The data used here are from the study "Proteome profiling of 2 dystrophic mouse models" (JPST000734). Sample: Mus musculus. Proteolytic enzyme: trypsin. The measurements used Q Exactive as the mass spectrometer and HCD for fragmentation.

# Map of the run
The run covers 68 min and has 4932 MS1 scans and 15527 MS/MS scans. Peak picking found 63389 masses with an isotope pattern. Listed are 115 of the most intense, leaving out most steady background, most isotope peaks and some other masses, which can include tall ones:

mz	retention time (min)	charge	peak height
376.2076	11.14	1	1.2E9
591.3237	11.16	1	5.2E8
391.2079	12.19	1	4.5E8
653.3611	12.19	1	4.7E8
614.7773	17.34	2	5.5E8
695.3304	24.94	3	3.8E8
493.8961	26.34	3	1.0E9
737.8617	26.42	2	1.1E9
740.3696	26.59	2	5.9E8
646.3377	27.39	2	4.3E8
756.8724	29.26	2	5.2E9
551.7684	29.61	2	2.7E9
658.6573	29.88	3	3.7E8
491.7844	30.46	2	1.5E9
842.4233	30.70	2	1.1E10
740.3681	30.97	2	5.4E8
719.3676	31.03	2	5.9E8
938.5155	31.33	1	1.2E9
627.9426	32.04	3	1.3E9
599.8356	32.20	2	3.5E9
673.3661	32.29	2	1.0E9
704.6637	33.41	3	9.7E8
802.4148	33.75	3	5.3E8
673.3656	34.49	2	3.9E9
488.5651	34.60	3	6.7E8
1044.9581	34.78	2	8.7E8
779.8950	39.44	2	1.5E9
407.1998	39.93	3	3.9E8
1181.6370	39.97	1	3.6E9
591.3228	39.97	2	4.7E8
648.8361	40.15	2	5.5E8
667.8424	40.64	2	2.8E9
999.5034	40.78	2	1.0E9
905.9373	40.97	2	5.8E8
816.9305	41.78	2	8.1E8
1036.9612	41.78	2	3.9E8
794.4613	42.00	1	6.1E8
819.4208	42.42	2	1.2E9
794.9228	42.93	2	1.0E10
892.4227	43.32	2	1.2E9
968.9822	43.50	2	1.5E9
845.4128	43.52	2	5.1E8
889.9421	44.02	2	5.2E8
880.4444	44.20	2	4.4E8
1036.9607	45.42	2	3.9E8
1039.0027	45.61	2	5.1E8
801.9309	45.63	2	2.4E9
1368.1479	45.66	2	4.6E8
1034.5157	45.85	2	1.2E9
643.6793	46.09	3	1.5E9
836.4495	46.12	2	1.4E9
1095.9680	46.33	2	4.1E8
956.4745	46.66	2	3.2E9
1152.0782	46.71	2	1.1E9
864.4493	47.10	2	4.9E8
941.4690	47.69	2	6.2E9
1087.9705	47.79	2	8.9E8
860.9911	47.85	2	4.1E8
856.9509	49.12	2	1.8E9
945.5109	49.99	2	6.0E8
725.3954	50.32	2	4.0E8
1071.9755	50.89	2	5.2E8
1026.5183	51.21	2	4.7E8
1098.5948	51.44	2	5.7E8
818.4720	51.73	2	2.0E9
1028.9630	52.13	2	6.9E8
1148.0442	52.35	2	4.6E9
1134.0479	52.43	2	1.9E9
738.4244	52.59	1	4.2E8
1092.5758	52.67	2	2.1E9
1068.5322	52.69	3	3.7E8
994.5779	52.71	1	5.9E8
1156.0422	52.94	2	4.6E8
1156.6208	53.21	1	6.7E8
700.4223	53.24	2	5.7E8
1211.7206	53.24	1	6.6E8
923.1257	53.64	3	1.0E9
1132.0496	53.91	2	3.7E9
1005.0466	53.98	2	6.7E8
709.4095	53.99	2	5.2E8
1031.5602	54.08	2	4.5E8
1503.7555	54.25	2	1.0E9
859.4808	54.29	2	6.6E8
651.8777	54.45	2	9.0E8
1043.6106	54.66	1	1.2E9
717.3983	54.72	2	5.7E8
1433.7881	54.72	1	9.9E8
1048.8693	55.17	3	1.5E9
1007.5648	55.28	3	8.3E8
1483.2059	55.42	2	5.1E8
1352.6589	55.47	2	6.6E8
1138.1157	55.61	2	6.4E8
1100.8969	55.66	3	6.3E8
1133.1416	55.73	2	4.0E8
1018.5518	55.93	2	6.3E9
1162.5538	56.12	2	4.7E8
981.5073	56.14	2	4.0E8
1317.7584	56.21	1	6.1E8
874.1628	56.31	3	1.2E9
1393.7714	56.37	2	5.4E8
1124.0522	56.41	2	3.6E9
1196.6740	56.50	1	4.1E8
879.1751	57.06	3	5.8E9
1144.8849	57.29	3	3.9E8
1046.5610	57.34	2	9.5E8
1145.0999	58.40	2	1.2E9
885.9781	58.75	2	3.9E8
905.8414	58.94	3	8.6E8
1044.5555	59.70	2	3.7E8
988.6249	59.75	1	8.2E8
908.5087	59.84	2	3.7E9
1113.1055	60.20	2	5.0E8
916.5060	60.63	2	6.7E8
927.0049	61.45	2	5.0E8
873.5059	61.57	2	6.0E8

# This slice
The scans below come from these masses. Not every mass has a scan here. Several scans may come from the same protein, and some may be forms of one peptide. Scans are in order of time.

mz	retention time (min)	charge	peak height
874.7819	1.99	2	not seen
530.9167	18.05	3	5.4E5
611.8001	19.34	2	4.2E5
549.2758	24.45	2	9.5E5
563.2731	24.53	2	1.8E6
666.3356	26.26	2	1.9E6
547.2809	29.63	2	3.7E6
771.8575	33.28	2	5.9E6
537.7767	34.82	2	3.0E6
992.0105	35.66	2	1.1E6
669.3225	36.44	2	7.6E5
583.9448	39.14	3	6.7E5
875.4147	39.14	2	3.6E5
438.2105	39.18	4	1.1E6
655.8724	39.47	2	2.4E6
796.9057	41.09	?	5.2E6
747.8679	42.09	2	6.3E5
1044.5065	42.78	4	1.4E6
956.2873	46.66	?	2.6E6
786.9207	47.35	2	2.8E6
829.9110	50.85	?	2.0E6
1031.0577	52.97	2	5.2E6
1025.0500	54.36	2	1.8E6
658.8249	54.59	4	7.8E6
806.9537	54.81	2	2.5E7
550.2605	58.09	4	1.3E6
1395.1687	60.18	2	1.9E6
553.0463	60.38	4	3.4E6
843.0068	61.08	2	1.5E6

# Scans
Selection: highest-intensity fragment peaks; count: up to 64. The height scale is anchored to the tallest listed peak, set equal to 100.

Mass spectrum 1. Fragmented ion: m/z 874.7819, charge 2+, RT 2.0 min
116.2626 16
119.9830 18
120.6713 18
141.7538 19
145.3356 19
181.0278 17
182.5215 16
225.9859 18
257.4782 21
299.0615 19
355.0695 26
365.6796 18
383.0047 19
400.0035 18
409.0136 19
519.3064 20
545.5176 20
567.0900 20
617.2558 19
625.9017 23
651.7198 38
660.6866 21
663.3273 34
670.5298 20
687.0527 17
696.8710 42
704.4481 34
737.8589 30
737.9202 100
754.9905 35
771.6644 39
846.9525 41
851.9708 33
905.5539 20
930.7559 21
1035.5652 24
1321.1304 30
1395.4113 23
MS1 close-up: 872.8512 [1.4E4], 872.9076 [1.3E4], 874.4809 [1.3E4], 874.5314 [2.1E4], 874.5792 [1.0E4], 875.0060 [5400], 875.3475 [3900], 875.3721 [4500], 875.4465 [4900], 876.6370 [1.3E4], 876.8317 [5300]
Assignment: unassigned

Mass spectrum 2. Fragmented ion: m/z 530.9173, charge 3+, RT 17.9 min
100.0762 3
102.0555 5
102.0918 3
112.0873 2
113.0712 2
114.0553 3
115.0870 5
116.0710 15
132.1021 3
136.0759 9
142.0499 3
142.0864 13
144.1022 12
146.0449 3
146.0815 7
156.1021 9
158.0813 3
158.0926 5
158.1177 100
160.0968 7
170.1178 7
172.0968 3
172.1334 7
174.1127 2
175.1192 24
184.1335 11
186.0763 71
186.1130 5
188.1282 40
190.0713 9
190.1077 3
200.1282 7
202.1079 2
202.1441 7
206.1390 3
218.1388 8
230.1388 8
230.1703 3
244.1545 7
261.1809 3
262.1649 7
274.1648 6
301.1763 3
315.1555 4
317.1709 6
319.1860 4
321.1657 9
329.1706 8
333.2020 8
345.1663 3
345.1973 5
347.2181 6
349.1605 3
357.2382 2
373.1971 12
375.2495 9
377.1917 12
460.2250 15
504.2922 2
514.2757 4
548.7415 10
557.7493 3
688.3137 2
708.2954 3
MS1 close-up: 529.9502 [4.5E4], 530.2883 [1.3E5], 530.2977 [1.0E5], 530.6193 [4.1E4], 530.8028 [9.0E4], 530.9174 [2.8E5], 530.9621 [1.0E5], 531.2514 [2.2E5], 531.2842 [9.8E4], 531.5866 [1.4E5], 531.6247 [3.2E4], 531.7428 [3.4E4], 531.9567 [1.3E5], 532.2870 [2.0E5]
Assignment: unknown

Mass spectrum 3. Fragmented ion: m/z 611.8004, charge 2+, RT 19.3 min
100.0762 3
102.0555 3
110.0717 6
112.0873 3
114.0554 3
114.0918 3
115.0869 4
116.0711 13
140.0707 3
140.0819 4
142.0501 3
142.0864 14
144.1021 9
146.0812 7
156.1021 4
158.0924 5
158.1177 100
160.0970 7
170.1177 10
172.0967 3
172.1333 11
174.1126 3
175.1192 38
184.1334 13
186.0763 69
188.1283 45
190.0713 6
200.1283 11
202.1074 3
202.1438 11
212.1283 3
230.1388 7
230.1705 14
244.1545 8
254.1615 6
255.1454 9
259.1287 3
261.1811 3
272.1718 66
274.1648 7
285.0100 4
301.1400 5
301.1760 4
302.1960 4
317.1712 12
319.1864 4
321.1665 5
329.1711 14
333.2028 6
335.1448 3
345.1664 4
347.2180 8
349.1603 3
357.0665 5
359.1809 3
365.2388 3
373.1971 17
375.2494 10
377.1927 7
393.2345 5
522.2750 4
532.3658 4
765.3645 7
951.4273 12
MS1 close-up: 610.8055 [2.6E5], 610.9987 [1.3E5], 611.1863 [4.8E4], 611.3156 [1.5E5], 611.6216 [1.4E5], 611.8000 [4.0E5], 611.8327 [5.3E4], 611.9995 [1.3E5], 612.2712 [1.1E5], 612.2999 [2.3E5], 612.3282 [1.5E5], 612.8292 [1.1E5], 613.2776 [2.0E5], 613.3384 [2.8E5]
Assignment: [+229.1629]-YEQDADPR
How sure: very strong, 98%
From: Trophoblast glycoprotein-like (Tpbgl, Q8C013)
Labelled peaks: y(2) 272.1718, y(1) 175.1192, cleaved tag 230.1705, b(6) 951.4273, y(2)-17 255.1454, b(4) 765.3645, y(2)-18 254.1615, y(1)-17 158.0924, b(1) 393.2345, b(2) 522.2750, imm E 102.0555, imm R-17 112.0873, a(1) 365.2388

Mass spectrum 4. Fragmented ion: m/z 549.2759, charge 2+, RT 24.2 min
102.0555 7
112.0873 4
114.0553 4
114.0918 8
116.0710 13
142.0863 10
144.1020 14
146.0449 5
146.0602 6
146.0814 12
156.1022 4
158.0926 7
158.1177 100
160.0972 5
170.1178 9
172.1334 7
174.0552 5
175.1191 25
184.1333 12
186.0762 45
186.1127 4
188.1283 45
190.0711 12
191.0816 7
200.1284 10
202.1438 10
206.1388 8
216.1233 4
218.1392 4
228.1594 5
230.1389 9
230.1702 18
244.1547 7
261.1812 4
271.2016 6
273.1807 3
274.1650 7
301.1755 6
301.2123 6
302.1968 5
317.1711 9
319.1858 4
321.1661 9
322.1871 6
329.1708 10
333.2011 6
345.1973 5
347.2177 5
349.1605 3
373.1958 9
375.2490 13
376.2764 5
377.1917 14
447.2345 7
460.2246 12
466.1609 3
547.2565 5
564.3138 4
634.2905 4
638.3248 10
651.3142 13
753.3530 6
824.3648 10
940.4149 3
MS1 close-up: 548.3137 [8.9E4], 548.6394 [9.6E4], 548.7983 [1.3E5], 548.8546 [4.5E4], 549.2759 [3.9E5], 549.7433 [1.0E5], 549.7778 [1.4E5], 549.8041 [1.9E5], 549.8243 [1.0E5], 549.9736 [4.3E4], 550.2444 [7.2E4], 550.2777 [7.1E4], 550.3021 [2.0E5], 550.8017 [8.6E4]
Assignment: [+229.1629]-DDSSW[+3.9949]VR
How sure: weak, 40%
Other contenders: anything else [weak, 60%]
From: Dystonin (Dst, Q91ZU6), if the peptide is right
Labelled peaks: y(1) 175.1191, cleaved tag 230.1702, b(2) 460.2246, b(5) 824.3648, y(5) 638.3248, y(1)-17 158.0926, y(3)-17 447.2345, y(6) 753.3530, b(1) 345.1973, b(3) 547.2565, imm R-17 112.0873, b(4) 634.2905

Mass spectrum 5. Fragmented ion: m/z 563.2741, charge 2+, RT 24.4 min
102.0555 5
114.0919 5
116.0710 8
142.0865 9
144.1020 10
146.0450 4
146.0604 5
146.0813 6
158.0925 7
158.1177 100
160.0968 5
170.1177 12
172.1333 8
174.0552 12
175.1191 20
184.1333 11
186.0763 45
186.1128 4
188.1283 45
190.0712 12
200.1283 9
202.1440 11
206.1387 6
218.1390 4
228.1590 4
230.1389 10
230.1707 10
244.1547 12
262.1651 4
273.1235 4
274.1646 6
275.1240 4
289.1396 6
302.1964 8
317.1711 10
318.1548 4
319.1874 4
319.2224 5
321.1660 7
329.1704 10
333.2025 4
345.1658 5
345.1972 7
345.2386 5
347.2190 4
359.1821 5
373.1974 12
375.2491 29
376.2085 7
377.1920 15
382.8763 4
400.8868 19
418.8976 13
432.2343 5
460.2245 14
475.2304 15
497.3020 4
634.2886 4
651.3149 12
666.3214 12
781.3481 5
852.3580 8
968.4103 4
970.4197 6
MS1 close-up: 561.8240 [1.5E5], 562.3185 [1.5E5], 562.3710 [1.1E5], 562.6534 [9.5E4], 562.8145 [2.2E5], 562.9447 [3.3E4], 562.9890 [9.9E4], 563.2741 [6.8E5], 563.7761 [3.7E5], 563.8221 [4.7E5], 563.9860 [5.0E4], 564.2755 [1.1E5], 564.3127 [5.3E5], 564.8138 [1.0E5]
Assignment: [+229.1629]-DDSSW[+31.9898]VR
How sure: weak, 40%
Other contenders: anything else [weak, 60%]
From: Dystonin (Dst, Q91ZU6), if the peptide is right
Labelled peaks: y(1) 175.1191, y(3)-17 475.2304, b(2) 460.2245, y(5) 666.3214, cleaved tag 230.1707, b(5) 852.3580, y(1)-17 158.0925, b(1) 345.1972, y(6) 781.3481, a(2) 432.2343, b(4) 634.2886

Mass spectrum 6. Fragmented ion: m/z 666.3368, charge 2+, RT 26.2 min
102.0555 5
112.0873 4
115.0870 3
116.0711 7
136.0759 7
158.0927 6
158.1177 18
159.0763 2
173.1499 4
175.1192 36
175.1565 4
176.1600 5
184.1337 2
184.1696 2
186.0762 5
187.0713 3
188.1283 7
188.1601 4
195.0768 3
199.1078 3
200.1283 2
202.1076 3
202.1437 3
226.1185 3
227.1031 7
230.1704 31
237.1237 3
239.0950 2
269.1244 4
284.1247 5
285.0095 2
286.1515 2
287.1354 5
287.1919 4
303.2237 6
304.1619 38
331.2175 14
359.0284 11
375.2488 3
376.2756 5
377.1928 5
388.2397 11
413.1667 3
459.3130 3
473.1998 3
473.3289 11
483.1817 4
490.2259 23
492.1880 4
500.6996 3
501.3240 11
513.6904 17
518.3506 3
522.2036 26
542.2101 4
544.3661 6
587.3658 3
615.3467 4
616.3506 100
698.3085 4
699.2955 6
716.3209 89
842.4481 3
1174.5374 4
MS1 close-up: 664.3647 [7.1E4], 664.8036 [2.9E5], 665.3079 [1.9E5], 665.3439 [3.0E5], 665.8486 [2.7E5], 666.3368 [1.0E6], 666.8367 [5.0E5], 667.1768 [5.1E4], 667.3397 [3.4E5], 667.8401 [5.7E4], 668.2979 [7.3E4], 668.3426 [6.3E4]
Assignment: [+229.1629]-TGLDPEGEER
How sure: very strong, 99%
From: Acetylcholine receptor subunit beta (Chrnb1, P09690)
Labelled peaks: b(4) 616.3506, y(6) 716.3209, y(2) 304.1619, y(1) 175.1192, cleaved tag 230.1704, y(4) 490.2259, b(1) 331.2175, b(3) 501.3240, a(3) 473.3289, b(2) 388.2397, int. PE 227.1031, y(1)-17 158.0927, a(1) 303.2237, y(6)-17 699.2955, imm E 102.0555, int. PEG 284.1247, y(2)-17 287.1354, y(6)-18 698.3085, int. PEGEE 542.2101, imm R-17 112.0873, int. EG 187.0713, y(4)-17 473.1998, int. PEGE 413.1667, b(6) 842.4481, int. PE-28 199.1078, int. EG-28 159.0763, y(2)-18 286.1515

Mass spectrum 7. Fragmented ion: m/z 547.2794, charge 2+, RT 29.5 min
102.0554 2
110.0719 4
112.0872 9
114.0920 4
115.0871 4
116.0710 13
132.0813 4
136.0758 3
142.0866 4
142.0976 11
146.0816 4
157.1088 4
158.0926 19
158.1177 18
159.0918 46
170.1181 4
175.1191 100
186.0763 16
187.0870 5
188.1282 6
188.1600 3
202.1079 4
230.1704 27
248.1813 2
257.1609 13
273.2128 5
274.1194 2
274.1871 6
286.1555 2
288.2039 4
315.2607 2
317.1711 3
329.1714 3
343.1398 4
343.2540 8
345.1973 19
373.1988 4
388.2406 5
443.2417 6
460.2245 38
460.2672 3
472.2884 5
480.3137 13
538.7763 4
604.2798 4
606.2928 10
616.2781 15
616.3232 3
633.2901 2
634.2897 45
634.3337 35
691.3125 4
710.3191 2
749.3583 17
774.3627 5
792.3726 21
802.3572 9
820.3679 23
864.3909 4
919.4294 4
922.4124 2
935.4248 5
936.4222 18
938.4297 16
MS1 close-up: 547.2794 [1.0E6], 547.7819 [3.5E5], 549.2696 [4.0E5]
Assignment: [+229.1629]-DDSSWVR
How sure: strong, 95%
From: Dystonin (Dst, Q91ZU6)
Labelled peaks: y(1) 175.1191, imm W 159.0918, b(4) 634.2897, b(2) 460.2245, y(5) 634.3337, cleaved tag 230.1704, b(5) 820.3679, a(5) 792.3726, b(1) 345.1973, y(1)-17 158.0926, y(6) 749.3583, b(4)-18 616.2781, y(2)-17 257.1609, a(4) 606.2928, imm R-17 112.0872, b(5)-18 802.3572, y(2) 274.1871, y(3)-17 443.2417, b(6) 919.4294, y(1)-18 157.1088, y(3) 460.2672, y(5)-18 616.3232, int. SW 274.1194, int. WV 286.1555

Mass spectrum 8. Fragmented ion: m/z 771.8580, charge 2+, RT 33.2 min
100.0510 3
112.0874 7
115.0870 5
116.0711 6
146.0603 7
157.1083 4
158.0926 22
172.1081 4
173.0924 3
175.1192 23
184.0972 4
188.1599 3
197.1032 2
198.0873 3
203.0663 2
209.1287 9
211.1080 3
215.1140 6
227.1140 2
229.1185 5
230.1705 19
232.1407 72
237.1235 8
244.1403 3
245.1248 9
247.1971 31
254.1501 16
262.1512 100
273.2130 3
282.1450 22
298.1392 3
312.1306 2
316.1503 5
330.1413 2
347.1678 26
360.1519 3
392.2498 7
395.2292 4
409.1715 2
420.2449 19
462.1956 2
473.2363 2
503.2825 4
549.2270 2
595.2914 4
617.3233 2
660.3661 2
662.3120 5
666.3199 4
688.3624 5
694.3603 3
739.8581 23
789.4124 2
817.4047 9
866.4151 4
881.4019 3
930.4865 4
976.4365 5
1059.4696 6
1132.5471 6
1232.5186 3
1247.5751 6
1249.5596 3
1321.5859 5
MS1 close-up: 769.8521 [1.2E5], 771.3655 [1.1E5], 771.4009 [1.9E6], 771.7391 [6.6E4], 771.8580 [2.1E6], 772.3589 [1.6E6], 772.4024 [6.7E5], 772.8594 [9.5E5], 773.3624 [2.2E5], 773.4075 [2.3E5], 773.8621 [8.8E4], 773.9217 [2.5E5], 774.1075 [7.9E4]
Assignment: [+229.1629]-W[+3.9949]M[+15.9949]GGAELSDDGR
How sure: strong, 90%
From: Prolyl endopeptidase (Prep, Q9QUR6)
Labelled peaks: y(2) 232.1407, y(3) 347.1678, y(1) 175.1192, prec-64^2 739.8581, y(1)-17 158.0926, cleaved tag 230.1705, b(1) 420.2449, b(6)-64 817.4047, imm R-17 112.0874, a(1) 392.2498, b(10)-64 1247.5751, y(2)-17 215.1140, y(11)-64 1059.4696, b(9)-64 1132.5471, y(10) 976.4365, y(6) 662.3120, int. LSD 316.1503, b(5)-64 688.3624, y(1)-18 157.1083, b(2)-64 503.2825, b(7)-64 930.4865, int. LSD-18 298.1392, b(6) 881.4019, y(5) 549.2270, y(3)-17 330.1413, y(4) 462.1956, b(4)-64 617.3233

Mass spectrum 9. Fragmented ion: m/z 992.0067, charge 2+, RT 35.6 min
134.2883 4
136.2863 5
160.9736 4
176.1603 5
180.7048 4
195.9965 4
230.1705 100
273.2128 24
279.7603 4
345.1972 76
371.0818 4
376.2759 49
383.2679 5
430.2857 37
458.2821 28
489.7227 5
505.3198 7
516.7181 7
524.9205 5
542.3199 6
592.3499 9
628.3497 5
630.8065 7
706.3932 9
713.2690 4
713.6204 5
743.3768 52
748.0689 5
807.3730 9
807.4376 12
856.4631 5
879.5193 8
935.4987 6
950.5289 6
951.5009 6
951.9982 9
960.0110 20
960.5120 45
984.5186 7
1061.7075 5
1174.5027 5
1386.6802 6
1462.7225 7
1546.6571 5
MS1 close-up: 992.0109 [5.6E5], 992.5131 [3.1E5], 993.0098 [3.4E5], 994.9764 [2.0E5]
Assignment: [+229.1629]-DIM[+15.9949]SDLQQTNSEK[+229.1629]
How sure: very strong, 99%
From: Utrophin (Utrn, E9Q6R7)
Labelled peaks: cleaved tag 230.1705, b(1) 345.1972, b(5)-64 743.3768, y(1) 376.2759, prec-64^2 13C 960.5120, a(2) 430.2857, b(2) 458.2821, prec-64^2 960.0110, y(5) 807.4376, y(3) 592.3499, y(4) 706.3932, b(5) 807.3730, b(7)-64 984.5186, y(2) 505.3198, y(6) 935.4987, b(6)-64 856.4631, b(4)-64 628.3497

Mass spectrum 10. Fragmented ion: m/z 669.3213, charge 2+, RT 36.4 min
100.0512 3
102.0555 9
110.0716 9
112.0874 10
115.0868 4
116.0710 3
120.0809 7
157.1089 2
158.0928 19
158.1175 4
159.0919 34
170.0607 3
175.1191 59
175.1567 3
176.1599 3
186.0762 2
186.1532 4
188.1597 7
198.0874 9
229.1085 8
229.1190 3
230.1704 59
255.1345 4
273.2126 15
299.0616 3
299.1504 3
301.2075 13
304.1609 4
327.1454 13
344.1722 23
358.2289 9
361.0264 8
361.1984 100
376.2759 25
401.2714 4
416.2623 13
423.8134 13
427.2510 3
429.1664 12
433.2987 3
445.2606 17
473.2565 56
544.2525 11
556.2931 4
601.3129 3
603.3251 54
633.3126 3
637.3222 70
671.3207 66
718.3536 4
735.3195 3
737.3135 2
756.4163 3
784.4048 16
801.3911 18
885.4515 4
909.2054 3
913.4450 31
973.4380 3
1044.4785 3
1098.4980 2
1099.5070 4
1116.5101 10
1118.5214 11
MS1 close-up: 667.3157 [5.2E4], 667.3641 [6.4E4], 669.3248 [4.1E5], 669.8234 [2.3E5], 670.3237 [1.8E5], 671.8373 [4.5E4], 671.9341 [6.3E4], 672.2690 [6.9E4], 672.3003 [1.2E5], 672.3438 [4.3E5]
Assignment: [+229.1629]-AGDM[+15.9949]DLEWR
How sure: very strong, 99%
From: Plexin-A1 (Plxna1, P70206)
Labelled peaks: y(2) 361.1984, prec-64^2 637.3222, b(5)-64 671.3207, cleaved tag 230.1704, y(1) 175.1191, b(3) 473.2565, y(4) 603.3251, imm W 159.0919, b(7)-64 913.4450, y(2)-17 344.1722, y(1)-17 158.0928, y(6)-64 801.3911, a(3) 445.2606, b(6)-64 784.4048, a(1) 273.2126, b(1) 301.2075, imm R-17 112.0874, imm E 102.0555, b(2) 358.2289, b(4)-64 556.2931, y(5) 718.3536, b(5) 735.3195, int. DL 229.1190, y(8)-64 973.4380, y(1)-18 157.1089

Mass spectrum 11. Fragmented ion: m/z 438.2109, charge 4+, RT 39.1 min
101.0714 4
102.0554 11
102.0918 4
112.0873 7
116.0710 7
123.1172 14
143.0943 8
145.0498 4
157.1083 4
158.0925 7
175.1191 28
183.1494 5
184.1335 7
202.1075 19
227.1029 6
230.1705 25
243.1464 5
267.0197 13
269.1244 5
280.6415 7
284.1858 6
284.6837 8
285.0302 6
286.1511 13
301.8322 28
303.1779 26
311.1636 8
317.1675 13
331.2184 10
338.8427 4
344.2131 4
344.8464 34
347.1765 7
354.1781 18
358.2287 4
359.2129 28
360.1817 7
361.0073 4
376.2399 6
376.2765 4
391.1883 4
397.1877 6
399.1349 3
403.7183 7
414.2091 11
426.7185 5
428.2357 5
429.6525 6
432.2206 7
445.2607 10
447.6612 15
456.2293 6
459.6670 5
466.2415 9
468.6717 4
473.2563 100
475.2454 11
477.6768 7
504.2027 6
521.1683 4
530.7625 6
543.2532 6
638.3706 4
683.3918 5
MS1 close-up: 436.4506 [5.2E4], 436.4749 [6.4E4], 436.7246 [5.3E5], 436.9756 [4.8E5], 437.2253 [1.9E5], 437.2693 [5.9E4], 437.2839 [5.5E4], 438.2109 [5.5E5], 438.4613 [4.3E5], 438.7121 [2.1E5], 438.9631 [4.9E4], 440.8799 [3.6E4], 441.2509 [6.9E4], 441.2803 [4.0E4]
Assignment: [+229.1629]-ENPLLPEEEEQR and a calcium ion in place of two protons (+37.947 Da), position not fixed by the fragments
How sure: strong, 90%
From: Eukaryotic translation initiation factor 4 gamma 2 (Eif4g2, Q62448)
Labelled peaks: b(2) 473.2563, y(1) 175.1191, b(1) 359.2129, y(2) 303.1779, cleaved tag 230.1705, y(2)-17 286.1511, imm E 102.0554, y(3)-18 414.2091, a(1) 331.2184, a(2) 445.2607, y(3) 432.2206, imm R-17 112.0873, y(1)-17 158.0925, y(7)^2 477.6768, y(4)-18 543.2532, b(2)-17 456.2293, b(4) 683.3918, y(7)-18^2 468.6717, y(1)-18 157.1083, imm Q 101.0714

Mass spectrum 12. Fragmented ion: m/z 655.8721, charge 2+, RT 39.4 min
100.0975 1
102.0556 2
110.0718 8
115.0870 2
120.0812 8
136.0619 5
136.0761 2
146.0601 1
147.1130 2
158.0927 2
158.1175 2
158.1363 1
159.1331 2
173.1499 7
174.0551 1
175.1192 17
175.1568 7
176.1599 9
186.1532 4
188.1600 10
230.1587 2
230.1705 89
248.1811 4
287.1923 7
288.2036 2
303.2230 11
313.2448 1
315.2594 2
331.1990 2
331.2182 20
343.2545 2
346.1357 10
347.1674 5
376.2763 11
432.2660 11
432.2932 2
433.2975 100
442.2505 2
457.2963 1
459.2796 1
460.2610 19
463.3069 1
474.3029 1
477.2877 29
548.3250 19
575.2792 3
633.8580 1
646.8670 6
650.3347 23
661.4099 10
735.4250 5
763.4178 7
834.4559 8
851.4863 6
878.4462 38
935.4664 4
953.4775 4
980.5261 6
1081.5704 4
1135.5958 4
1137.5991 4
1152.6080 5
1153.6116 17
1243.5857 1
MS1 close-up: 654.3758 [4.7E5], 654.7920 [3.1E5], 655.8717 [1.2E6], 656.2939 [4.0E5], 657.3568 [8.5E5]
Assignment: [+229.1629]-TEW[+3.9949]LDGK[+229.1629]
How sure: strong, 90%
From: Peptidyl-prolyl cis-trans isomerase A (Ppia, P17742)
Labelled peaks: y(2) 433.2975, cleaved tag 230.1705, b(5) 878.4462, b(3) 650.3347, b(1) 331.2182, b(2) 460.2610, y(3) 548.3250, a(1) 303.2230, a(2) 432.2660, y(1) 376.2763, y(4) 661.4099, y(5)-17 834.4559, b(4) 763.4178, y(5) 851.4863, y(6) 980.5261, prec-18^2 646.8670, a(4) 735.4250, b(6) 935.4664, imm E 102.0556, b(2)-18 442.2505

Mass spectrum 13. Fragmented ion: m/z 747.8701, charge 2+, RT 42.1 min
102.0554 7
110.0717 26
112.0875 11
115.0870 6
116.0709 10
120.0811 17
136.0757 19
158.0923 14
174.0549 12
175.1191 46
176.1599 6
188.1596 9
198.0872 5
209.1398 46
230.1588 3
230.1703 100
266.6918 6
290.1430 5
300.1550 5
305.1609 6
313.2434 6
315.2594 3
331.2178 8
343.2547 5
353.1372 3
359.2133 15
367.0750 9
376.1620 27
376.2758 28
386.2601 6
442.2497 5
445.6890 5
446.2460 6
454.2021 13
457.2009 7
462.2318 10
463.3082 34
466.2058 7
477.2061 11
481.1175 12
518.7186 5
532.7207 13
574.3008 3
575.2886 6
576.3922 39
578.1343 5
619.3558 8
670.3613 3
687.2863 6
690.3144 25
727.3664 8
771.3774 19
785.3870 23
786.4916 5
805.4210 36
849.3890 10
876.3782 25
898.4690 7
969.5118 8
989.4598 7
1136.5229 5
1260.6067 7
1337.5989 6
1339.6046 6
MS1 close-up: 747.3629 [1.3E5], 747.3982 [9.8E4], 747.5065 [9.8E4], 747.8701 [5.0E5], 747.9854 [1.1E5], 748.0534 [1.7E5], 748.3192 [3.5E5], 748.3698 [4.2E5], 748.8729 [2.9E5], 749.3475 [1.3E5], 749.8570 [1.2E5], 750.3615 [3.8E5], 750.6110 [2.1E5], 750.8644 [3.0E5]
Assignment: [+229.1629]-ESEDGELLW[+31.9898]R
How sure: strong, 90%
From: Regulator of microtubule dynamics protein 1 (Rmdn1, Q9DCV4)
Labelled peaks: cleaved tag 230.1703, y(1) 175.1191, y(6) 805.4210, y(2)-17 376.1620, b(6) 876.3782, b(4) 690.3144, b(1) 359.2133, y(1)-17 158.0923, imm R-17 112.0875, a(1) 331.2178, y(4) 619.3558, imm E 102.0554, b(7) 989.4598, b(3) 575.2886, b(2) 446.2460, int. GEL 300.1550, y(9) 1136.5229

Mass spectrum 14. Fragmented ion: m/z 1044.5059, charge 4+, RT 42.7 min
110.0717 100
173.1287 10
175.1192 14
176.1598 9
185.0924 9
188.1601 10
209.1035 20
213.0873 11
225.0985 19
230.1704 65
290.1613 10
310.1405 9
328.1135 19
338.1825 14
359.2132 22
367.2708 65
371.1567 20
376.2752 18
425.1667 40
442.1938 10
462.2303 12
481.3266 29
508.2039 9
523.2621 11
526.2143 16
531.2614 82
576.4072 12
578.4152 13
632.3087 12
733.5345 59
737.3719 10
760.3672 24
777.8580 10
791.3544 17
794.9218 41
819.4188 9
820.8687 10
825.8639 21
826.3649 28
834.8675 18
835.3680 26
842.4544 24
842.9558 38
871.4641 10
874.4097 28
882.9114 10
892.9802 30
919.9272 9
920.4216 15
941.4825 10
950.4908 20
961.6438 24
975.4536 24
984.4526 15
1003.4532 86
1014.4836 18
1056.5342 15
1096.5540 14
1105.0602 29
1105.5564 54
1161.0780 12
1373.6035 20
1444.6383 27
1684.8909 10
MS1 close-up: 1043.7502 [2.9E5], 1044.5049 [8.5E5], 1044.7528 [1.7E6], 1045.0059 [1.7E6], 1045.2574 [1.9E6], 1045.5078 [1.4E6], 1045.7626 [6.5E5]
Assignment: [+229.1629]-EGDTQNEPSGEAHSLGQPPDDTPYEW[+31.9898]DLDK[+229.1629]K[+229.1629]
How sure: strong, 85%
Other contenders: anything else [very weak, 15%]
From: 17S U2 SnRNP complex component HTATSF1 (Htatsf1, Q8BGC0)
Labelled peaks: imm H 110.0717, b(7) 1003.4532, b(3) 531.2614, cleaved tag 230.1704, y(2)^2 367.2708, y(2) 733.5345, y(14)^2 13C 1105.5564, int. PPDD 425.1667, y(9)^2 13C 842.9558, y(10)^2 892.9802, y(4)^2 481.3266, y(14)^2 1105.0602, b(6) 874.4097, b(14)-18^2 13C 826.3649, b(12) 1444.6383, b(14)^2 13C 835.3680, y(4) 961.6438, b(5) 760.3672, y(9)^2 842.4544, a(7) 975.4536, b(1) 359.2132, b(14)-18^2 825.8639, int. AH 209.1035, y(11)^2 950.4908, b(11) 1373.6035, int. EPSG 371.1567, int. PDD 328.1135, int. HS 225.0985, y(1) 376.2752, b(14)^2 834.8675, b(13)^2 791.3544, int. PPDDT 526.2143, y(13)^2 1056.5342, b(16)^2 13C 920.4216, y(14)-17^2 1096.5540, int. HSL 338.1825, b(4) 632.3087, int. PD 213.0873, int. PSGEA 442.1938, y(11)-18^2 941.4825, int. PS 185.0924, int. PPD 310.1405, b(16)^2 919.9272

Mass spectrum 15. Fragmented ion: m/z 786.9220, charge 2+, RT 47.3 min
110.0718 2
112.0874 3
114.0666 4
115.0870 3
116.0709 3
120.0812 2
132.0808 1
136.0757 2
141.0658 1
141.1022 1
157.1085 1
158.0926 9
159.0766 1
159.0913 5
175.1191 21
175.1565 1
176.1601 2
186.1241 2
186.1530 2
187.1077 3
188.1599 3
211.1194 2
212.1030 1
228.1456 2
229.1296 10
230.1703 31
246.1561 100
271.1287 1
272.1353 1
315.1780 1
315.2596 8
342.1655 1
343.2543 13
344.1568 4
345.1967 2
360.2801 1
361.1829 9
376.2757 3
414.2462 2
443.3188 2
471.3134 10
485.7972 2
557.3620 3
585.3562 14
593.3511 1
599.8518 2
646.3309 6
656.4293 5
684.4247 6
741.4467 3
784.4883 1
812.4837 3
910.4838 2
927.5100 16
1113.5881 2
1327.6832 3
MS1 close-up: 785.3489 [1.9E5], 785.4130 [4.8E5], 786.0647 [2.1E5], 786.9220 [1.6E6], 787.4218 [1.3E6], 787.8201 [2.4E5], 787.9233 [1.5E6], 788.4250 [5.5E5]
Assignment: [+229.1629]-LQNVGADWVN[+0.9840]AR
How sure: very strong, 99%
From: Starch-binding domain-containing protein 1 (Stbd1, Q8C7E7)
Labelled peaks: y(2) 246.1561, cleaved tag 230.1703, y(1) 175.1191, b(7) 927.5100, b(3) 585.3562, b(1) 343.2543, b(2) 471.3134, y(2)-17 229.1296, y(1)-17 158.0926, y(3) 361.1829, a(1) 315.2596, y(5) 646.3309, b(4) 684.4247, a(4) 656.4293, imm W 159.0913, y(3)-17 344.1568, b(5) 741.4467, b(6) 812.4837, b(10) 1327.6832, imm R-17 112.0874, a(3) 557.3620, b(8) 1113.5881, y(2)-18 228.1456, b(7)-17 910.4838, a(2) 443.3188, y(1)-18 157.1085, a(6) 784.4883

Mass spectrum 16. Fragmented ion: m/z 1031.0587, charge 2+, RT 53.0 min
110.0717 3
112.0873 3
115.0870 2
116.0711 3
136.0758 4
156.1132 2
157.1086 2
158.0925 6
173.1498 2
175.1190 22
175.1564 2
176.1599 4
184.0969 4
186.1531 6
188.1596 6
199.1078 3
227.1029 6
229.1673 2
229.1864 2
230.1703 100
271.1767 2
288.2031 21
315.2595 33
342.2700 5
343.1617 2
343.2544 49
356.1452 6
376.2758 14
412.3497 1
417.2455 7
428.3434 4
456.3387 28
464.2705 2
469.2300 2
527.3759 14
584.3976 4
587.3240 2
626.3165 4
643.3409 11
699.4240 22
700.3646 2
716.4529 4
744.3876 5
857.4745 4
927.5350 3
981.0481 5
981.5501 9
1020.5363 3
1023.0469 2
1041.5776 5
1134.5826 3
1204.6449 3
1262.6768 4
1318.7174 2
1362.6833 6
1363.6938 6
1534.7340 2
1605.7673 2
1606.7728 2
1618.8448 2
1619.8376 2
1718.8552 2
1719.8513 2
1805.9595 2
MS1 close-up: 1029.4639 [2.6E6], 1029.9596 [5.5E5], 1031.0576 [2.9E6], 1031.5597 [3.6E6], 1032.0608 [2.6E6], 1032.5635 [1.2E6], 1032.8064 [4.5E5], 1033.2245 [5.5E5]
Assignment: [+229.1629]-ILAGDK[+100.0160]NYITPEELR
How sure: strong, 90%
From: Alpha-actinin-3 (Actn3, O88990)
Labelled peaks: cleaved tag 230.1703, b(1) 343.2544, a(1) 315.2595, b(2) 456.3387, b(5) 699.4240, y(1) 175.1190, y(2) 288.2031, b(3) 527.3759, y(5) 643.3409, y(3) 417.2455, int. PE 227.1029, int. PEE 356.1452, y(10) 13C 1363.6938, y(10) 1362.6833, y(1)-17 158.0925, y(6) 744.3876, b(7) 1041.5776, a(2) 428.3434, imm Y 136.0758, y(7) 857.4745, b(4) 584.3976, y(5)-17 626.3165, int. TP 199.1078, y(8) 1020.5363, b(8) 1204.6449, imm R-17 112.0873, y(9) 1134.5826, b(6) 927.5350, y(14) 13C 1719.8513, y(12) 1534.7340, y(2)-17 271.1767, y(13) 13C 1606.7728, y(1)-18 157.1086, y(14) 1718.8552, int. PEEL 469.2300, y(13) 1605.7673, int. K[+100.0160]N 343.1617

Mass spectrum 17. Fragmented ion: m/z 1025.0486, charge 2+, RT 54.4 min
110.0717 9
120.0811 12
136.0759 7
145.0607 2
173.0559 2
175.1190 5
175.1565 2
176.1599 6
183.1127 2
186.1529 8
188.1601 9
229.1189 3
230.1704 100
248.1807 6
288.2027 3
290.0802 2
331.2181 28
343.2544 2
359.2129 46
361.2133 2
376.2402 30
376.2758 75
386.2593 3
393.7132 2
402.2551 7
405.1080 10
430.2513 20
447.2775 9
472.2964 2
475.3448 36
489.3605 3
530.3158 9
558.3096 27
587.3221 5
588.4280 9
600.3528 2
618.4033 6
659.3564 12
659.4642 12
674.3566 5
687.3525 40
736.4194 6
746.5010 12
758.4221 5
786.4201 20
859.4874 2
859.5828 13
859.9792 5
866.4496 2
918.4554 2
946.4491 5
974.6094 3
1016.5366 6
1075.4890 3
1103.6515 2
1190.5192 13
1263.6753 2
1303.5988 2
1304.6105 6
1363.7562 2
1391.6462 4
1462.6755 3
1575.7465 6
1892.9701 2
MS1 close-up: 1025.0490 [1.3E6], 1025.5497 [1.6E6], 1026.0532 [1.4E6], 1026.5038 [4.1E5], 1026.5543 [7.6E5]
Assignment: [+229.1629]-EAQEVC[+57.0215]EDLSALVK[+229.1629]
How sure: very strong, 99%
From: Dystonin (Dst, Q91ZU6)
Labelled peaks: cleaved tag 230.1704, y(1) 376.2758, b(1) 359.2129, b(4) 687.3525, y(2) 475.3448, a(1) 331.2181, b(3) 558.3096, b(2) 430.2513, b(5) 786.4201, y(6) 859.5828, b(8) 1190.5192, a(4) 659.3564, y(5) 746.5010, y(4) 659.4642, int. C[+57.0215]ED 405.1080, y(3) 588.4280, a(3) 530.3158, a(2) 402.2551, prec-17^2 1016.5366, a(5) 758.4221, b(6) 946.4491, b(7) 1075.4890, int. EV 229.1189, y(7) 974.6094, y(8) 1103.6515, y(9) 1263.6753, int. C[+57.0215]E 290.0802, a(6) 918.4554, b(9) 1303.5988

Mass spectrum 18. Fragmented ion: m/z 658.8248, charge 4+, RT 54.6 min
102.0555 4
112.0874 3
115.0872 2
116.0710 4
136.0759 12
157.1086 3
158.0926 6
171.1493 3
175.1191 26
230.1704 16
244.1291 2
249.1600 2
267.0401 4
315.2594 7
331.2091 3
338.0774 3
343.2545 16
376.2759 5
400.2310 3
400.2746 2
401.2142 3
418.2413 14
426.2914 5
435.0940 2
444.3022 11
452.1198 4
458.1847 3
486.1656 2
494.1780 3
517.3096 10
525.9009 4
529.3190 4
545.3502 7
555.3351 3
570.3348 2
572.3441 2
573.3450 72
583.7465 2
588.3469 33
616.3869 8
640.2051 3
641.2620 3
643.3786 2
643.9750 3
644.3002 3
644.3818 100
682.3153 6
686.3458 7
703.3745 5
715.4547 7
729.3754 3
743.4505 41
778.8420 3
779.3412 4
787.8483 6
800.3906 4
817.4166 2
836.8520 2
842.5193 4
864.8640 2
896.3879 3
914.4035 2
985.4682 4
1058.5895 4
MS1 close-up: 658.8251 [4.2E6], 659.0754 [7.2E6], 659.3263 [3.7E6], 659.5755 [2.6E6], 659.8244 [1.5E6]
Assignment: no confident match

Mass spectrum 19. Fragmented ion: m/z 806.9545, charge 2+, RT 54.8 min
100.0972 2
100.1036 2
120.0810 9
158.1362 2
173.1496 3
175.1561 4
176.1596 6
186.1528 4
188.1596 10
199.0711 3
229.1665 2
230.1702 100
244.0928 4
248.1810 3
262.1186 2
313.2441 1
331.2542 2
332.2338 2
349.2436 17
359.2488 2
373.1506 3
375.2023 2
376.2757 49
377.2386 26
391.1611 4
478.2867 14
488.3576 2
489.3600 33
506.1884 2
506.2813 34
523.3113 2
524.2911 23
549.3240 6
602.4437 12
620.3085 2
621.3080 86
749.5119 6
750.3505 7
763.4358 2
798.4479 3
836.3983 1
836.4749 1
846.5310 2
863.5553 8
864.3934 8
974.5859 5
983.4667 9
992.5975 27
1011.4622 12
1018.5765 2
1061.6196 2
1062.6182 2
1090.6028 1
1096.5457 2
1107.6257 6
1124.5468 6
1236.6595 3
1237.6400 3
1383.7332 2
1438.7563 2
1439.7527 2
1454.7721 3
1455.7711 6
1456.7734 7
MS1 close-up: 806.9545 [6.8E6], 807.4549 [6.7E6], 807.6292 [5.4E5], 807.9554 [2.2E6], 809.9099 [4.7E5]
Assignment: [+229.1629]-FEDENFILK[+229.1629]
How sure: very strong, 99%
From: Peptidyl-prolyl cis-trans isomerase A (Ppia, P17742)
Labelled peaks: cleaved tag 230.1702, b(3) 621.3080, y(1) 376.2757, b(2) 506.2813, y(2) 489.3600, y(6) 992.5975, b(1) 377.2386, a(1) 349.2436, a(2) 478.2867, b(6) 1011.4622, y(3) 602.4437, imm F 120.0810, a(6) 983.4667, b(5) 864.3934, y(5) 863.5553, b(4) 750.3505, y(4) 749.5119, y(7) 1107.6257, b(7) 1124.5468, y(6)-18 974.5859, int. ENF 391.1611, int. EN 244.0928, b(8) 1237.6400, int. ENF-18 373.1506, y(8) 1236.6595, a(7) 1096.5457, y(1)-17 359.2488, int. NFI 375.2023, y(5)-17 846.5310, int. NF 262.1186, int. DENF 506.1884, a(5) 836.3983, y(7)-17 1090.6028

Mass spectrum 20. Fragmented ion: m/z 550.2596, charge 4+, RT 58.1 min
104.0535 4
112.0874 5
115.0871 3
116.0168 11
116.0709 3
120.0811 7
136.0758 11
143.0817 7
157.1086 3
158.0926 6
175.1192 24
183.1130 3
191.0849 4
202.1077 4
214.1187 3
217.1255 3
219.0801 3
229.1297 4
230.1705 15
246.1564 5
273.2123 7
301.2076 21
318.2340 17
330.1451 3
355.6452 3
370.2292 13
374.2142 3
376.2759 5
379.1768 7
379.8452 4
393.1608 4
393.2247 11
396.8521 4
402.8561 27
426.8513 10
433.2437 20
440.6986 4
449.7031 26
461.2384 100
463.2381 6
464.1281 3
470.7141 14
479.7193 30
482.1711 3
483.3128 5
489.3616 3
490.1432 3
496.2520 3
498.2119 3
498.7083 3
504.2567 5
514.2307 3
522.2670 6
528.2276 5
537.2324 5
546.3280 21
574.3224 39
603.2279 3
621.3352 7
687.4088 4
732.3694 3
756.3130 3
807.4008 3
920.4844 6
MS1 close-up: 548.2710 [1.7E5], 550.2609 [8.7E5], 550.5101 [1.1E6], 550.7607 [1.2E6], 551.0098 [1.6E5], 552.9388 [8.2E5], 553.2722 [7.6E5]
Assignment: [+229.1629]-AC[+57.0215]LISMGYDLGEVEFAR + a calcium ion in place of two protons (+37.947 Da) (site open)
How sure: strong, 90%
From: Alpha-actinin-3 (Actn3, O88990)
Labelled peaks: b(2) 461.2384, b(3) 574.3224, y(8)^2 479.7193, y(1) 175.1192, a(3) 546.3280, b(1) 301.2076, a(2) 433.2437, cleaved tag 230.1705, y(8)-18^2 470.7141, y(3) 393.2247, imm Y 136.0758, y(5) 621.3352, imm F 120.0811, a(1) 273.2123, y(1)-17 158.0926, y(4) 522.2670, y(4)-18 504.2567, y(9)^2 537.2324, y(2) 246.1564, y(9)-18^2 528.2276, imm R-17 112.0874, imm M 104.0535, b(4) 687.4088, int. SM-28 191.0849, y(2)-17 229.1297, y(1)-18 157.1086, y(13)^2 756.3130, int. SM 219.0801

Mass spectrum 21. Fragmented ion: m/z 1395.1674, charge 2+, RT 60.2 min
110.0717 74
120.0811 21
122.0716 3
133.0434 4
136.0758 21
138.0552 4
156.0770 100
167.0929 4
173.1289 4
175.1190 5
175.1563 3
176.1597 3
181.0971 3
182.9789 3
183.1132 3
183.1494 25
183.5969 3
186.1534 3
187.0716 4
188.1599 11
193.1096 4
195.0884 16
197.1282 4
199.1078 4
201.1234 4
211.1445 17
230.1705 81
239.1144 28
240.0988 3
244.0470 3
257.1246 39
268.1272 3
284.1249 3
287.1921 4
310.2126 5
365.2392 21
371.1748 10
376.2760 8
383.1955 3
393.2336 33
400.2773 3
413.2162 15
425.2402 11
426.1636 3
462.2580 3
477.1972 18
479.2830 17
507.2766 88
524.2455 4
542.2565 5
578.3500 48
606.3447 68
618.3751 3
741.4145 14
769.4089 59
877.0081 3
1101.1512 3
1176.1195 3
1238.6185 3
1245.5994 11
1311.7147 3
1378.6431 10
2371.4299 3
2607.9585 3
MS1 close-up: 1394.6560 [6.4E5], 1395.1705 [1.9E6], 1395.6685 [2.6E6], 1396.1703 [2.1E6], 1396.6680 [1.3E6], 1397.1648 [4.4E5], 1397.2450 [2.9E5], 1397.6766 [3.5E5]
Assignment: [+229.1629]-YNVYPTYDFAC[+57.0215]PIVDSIEGVTH
How sure: strong, 85%
Other contenders: anything else [very weak, 15%]
From: Bifunctional glutamate/proline--tRNA ligase (Eprs1, Q8CGC7)
Labelled peaks: y(1) 156.0770, b(2) 507.2766, cleaved tag 230.1705, imm H 110.0717, b(3) 606.3447, b(4) 769.4089, a(3) 578.3500, y(2) 257.1246, b(1) 393.2336, y(2)-18 239.1144, int. PI-28 183.1494, imm Y 136.0758, a(1) 365.2392, imm F 120.0811, int. PTYD 477.1972, a(2) 479.2830, int. PI 211.1445, y(4) 413.2162, a(4) 741.4145, b(8) 1245.5994, int. PIVD 425.2402, int. C[+57.0215]PI 371.1748, y(5) 542.2565, int. PIV 310.2126, int. EG 187.0716, int. SI 201.1234, int. SI-28 173.1289, int. PT 199.1078, imm C(cam) 133.0434, y(5)-18 524.2455, int. PT-18 181.0971, int. YDF 426.1636, int. SI-18 183.1132

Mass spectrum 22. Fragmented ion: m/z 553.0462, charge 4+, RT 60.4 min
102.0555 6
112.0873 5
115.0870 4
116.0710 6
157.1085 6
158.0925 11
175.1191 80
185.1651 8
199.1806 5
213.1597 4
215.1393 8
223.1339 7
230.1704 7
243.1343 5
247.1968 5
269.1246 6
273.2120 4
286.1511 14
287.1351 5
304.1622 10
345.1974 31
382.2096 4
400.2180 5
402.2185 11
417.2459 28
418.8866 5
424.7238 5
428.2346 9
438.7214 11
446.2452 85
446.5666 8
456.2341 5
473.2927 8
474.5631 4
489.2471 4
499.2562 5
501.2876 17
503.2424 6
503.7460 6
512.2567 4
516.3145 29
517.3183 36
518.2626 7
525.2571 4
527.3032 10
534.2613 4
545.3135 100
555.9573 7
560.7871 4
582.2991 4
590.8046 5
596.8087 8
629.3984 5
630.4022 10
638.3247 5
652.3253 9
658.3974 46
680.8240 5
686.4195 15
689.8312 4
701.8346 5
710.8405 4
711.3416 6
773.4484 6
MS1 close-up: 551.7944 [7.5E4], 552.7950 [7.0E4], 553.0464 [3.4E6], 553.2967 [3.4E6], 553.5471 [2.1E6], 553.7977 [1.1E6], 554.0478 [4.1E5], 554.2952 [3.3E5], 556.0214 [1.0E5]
Assignment: unidentified

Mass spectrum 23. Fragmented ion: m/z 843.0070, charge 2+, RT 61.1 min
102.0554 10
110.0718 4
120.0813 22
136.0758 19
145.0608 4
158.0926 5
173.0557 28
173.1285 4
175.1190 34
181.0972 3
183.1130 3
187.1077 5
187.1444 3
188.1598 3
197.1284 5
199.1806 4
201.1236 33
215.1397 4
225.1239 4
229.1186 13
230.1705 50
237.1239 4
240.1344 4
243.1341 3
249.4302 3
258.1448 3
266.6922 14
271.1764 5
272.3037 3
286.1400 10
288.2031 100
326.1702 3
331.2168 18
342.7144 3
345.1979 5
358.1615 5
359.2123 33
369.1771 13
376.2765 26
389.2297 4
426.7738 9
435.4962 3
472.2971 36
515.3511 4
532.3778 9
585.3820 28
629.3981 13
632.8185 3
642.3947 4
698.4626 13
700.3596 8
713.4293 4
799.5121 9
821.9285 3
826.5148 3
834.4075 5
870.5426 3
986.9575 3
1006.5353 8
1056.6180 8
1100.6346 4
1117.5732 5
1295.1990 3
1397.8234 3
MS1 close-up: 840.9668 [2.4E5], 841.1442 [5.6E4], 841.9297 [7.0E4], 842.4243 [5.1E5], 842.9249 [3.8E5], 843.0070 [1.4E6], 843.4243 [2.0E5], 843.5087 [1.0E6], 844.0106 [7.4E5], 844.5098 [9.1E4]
Assignment: [+229.1629]-ELLLTAADLLDLR
How sure: very strong, 99%
From: Tetratricopeptide repeat protein 28 (Ttc28, Q80XJ3)
Labelled peaks: y(2) 288.2031, cleaved tag 230.1705, b(2) 472.2971, y(1) 175.1190, int. DL-28 201.1236, b(1) 359.2123, b(3) 585.3820, a(1) 331.2168, int. DL 229.1186, b(4) 698.4626, y(5) 629.3981, imm E 102.0554, b(5) 799.5121, b(8) 1056.6180, y(2)-17 271.1764, int. LT-18 197.1284, y(1)-17 158.0926, int. LT 215.1397, y(10) 1100.6346, b(6) 870.5426, b(11) 1397.8234, int. LT-28 187.1444

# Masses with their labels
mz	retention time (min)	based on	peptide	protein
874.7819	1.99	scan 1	unassigned	-
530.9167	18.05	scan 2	unassigned	-
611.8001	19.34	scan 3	[+229.1629]-YEQDADPR	Tpbgl
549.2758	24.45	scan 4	[+229.1629]-DDSSW[+3.9949]VR (only a guess)	Dst, if the peptide is right
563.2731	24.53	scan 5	[+229.1629]-DDSSW[+31.9898]VR (only a guess)	Dst, if the peptide is right
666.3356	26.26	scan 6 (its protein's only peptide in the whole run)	[+229.1629]-TGLDPEGEER	Chrnb1 (rests on one peptide)
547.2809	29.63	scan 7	[+229.1629]-DDSSWVR	Dst
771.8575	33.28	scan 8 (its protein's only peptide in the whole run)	[+229.1629]-W[+3.9949]M[+15.9949]GGAELSDDGR	Prep (rests on one peptide)
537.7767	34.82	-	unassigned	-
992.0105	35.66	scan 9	[+229.1629]-DIM[+15.9949]SDLQQTNSEK[+229.1629]	Utrn
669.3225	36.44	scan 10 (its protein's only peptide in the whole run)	[+229.1629]-AGDM[+15.9949]DLEWR	Plxna1 (rests on one peptide)
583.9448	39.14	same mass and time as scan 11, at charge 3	[+229.1629]-ENPLLPEEEEQR, carrying a calcium ion in place of two protons (+37.947 Da) at an undetermined site	Eif4g2
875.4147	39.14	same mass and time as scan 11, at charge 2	[+229.1629]-ENPLLPEEEEQR with a calcium ion in place of two protons (+37.947 Da) (unlocalised)	Eif4g2
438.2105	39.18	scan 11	[+229.1629]-ENPLLPEEEEQR + a calcium ion in place of two protons (+37.947 Da) (site open)	Eif4g2
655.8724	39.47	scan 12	[+229.1629]-TEW[+3.9949]LDGK[+229.1629]	Ppia
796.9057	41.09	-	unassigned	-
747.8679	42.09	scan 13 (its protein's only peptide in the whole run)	[+229.1629]-ESEDGELLW[+31.9898]R	Rmdn1 (rests on one peptide)
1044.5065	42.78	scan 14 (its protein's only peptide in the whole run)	[+229.1629]-EGDTQNEPSGEAHSLGQPPDDTPYEW[+31.9898]DLDK[+229.1629]K[+229.1629]	Htatsf1 (rests on one peptide)
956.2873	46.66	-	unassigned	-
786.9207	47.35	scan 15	[+229.1629]-LQNVGADWVN[+0.9840]AR	Stbd1
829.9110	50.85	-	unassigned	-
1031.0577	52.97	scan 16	[+229.1629]-ILAGDK[+100.0160]NYITPEELR	Actn3
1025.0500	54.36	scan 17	[+229.1629]-EAQEVC[+57.0215]EDLSALVK[+229.1629]	Dst
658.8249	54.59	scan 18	unassigned	-
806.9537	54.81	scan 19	[+229.1629]-FEDENFILK[+229.1629]	Ppia
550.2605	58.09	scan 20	[+229.1629]-AC[+57.0215]LISMGYDLGEVEFAR plus a calcium ion in place of two protons (+37.947 Da), site not determined	Actn3
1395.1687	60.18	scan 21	[+229.1629]-YNVYPTYDFAC[+57.0215]PIVDSIEGVTH	Eprs1
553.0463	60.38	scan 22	unassigned	-
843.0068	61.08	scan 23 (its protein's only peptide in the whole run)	[+229.1629]-ELLLTAADLLDLR	Ttc28 (rests on one peptide)

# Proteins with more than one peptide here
- Scans 7 and 17: 2 peptides of Dystonin (Dst, Q91ZU6). These scans cover residues 4726-4739 and 6709-6715 of its 7393 residues. Scans 4 and 5 may belong here too.
- Scans 12 and 19: 2 peptides of Peptidyl-prolyl cis-trans isomerase A (Ppia, P17742). These scans cover residues 83-91 and 119-125 of its 164 residues.
- Scans 16 and 20: 2 peptides of Alpha-actinin-3 (Actn3, O88990). These scans cover residues 786-802 and 843-857 of its 900 residues.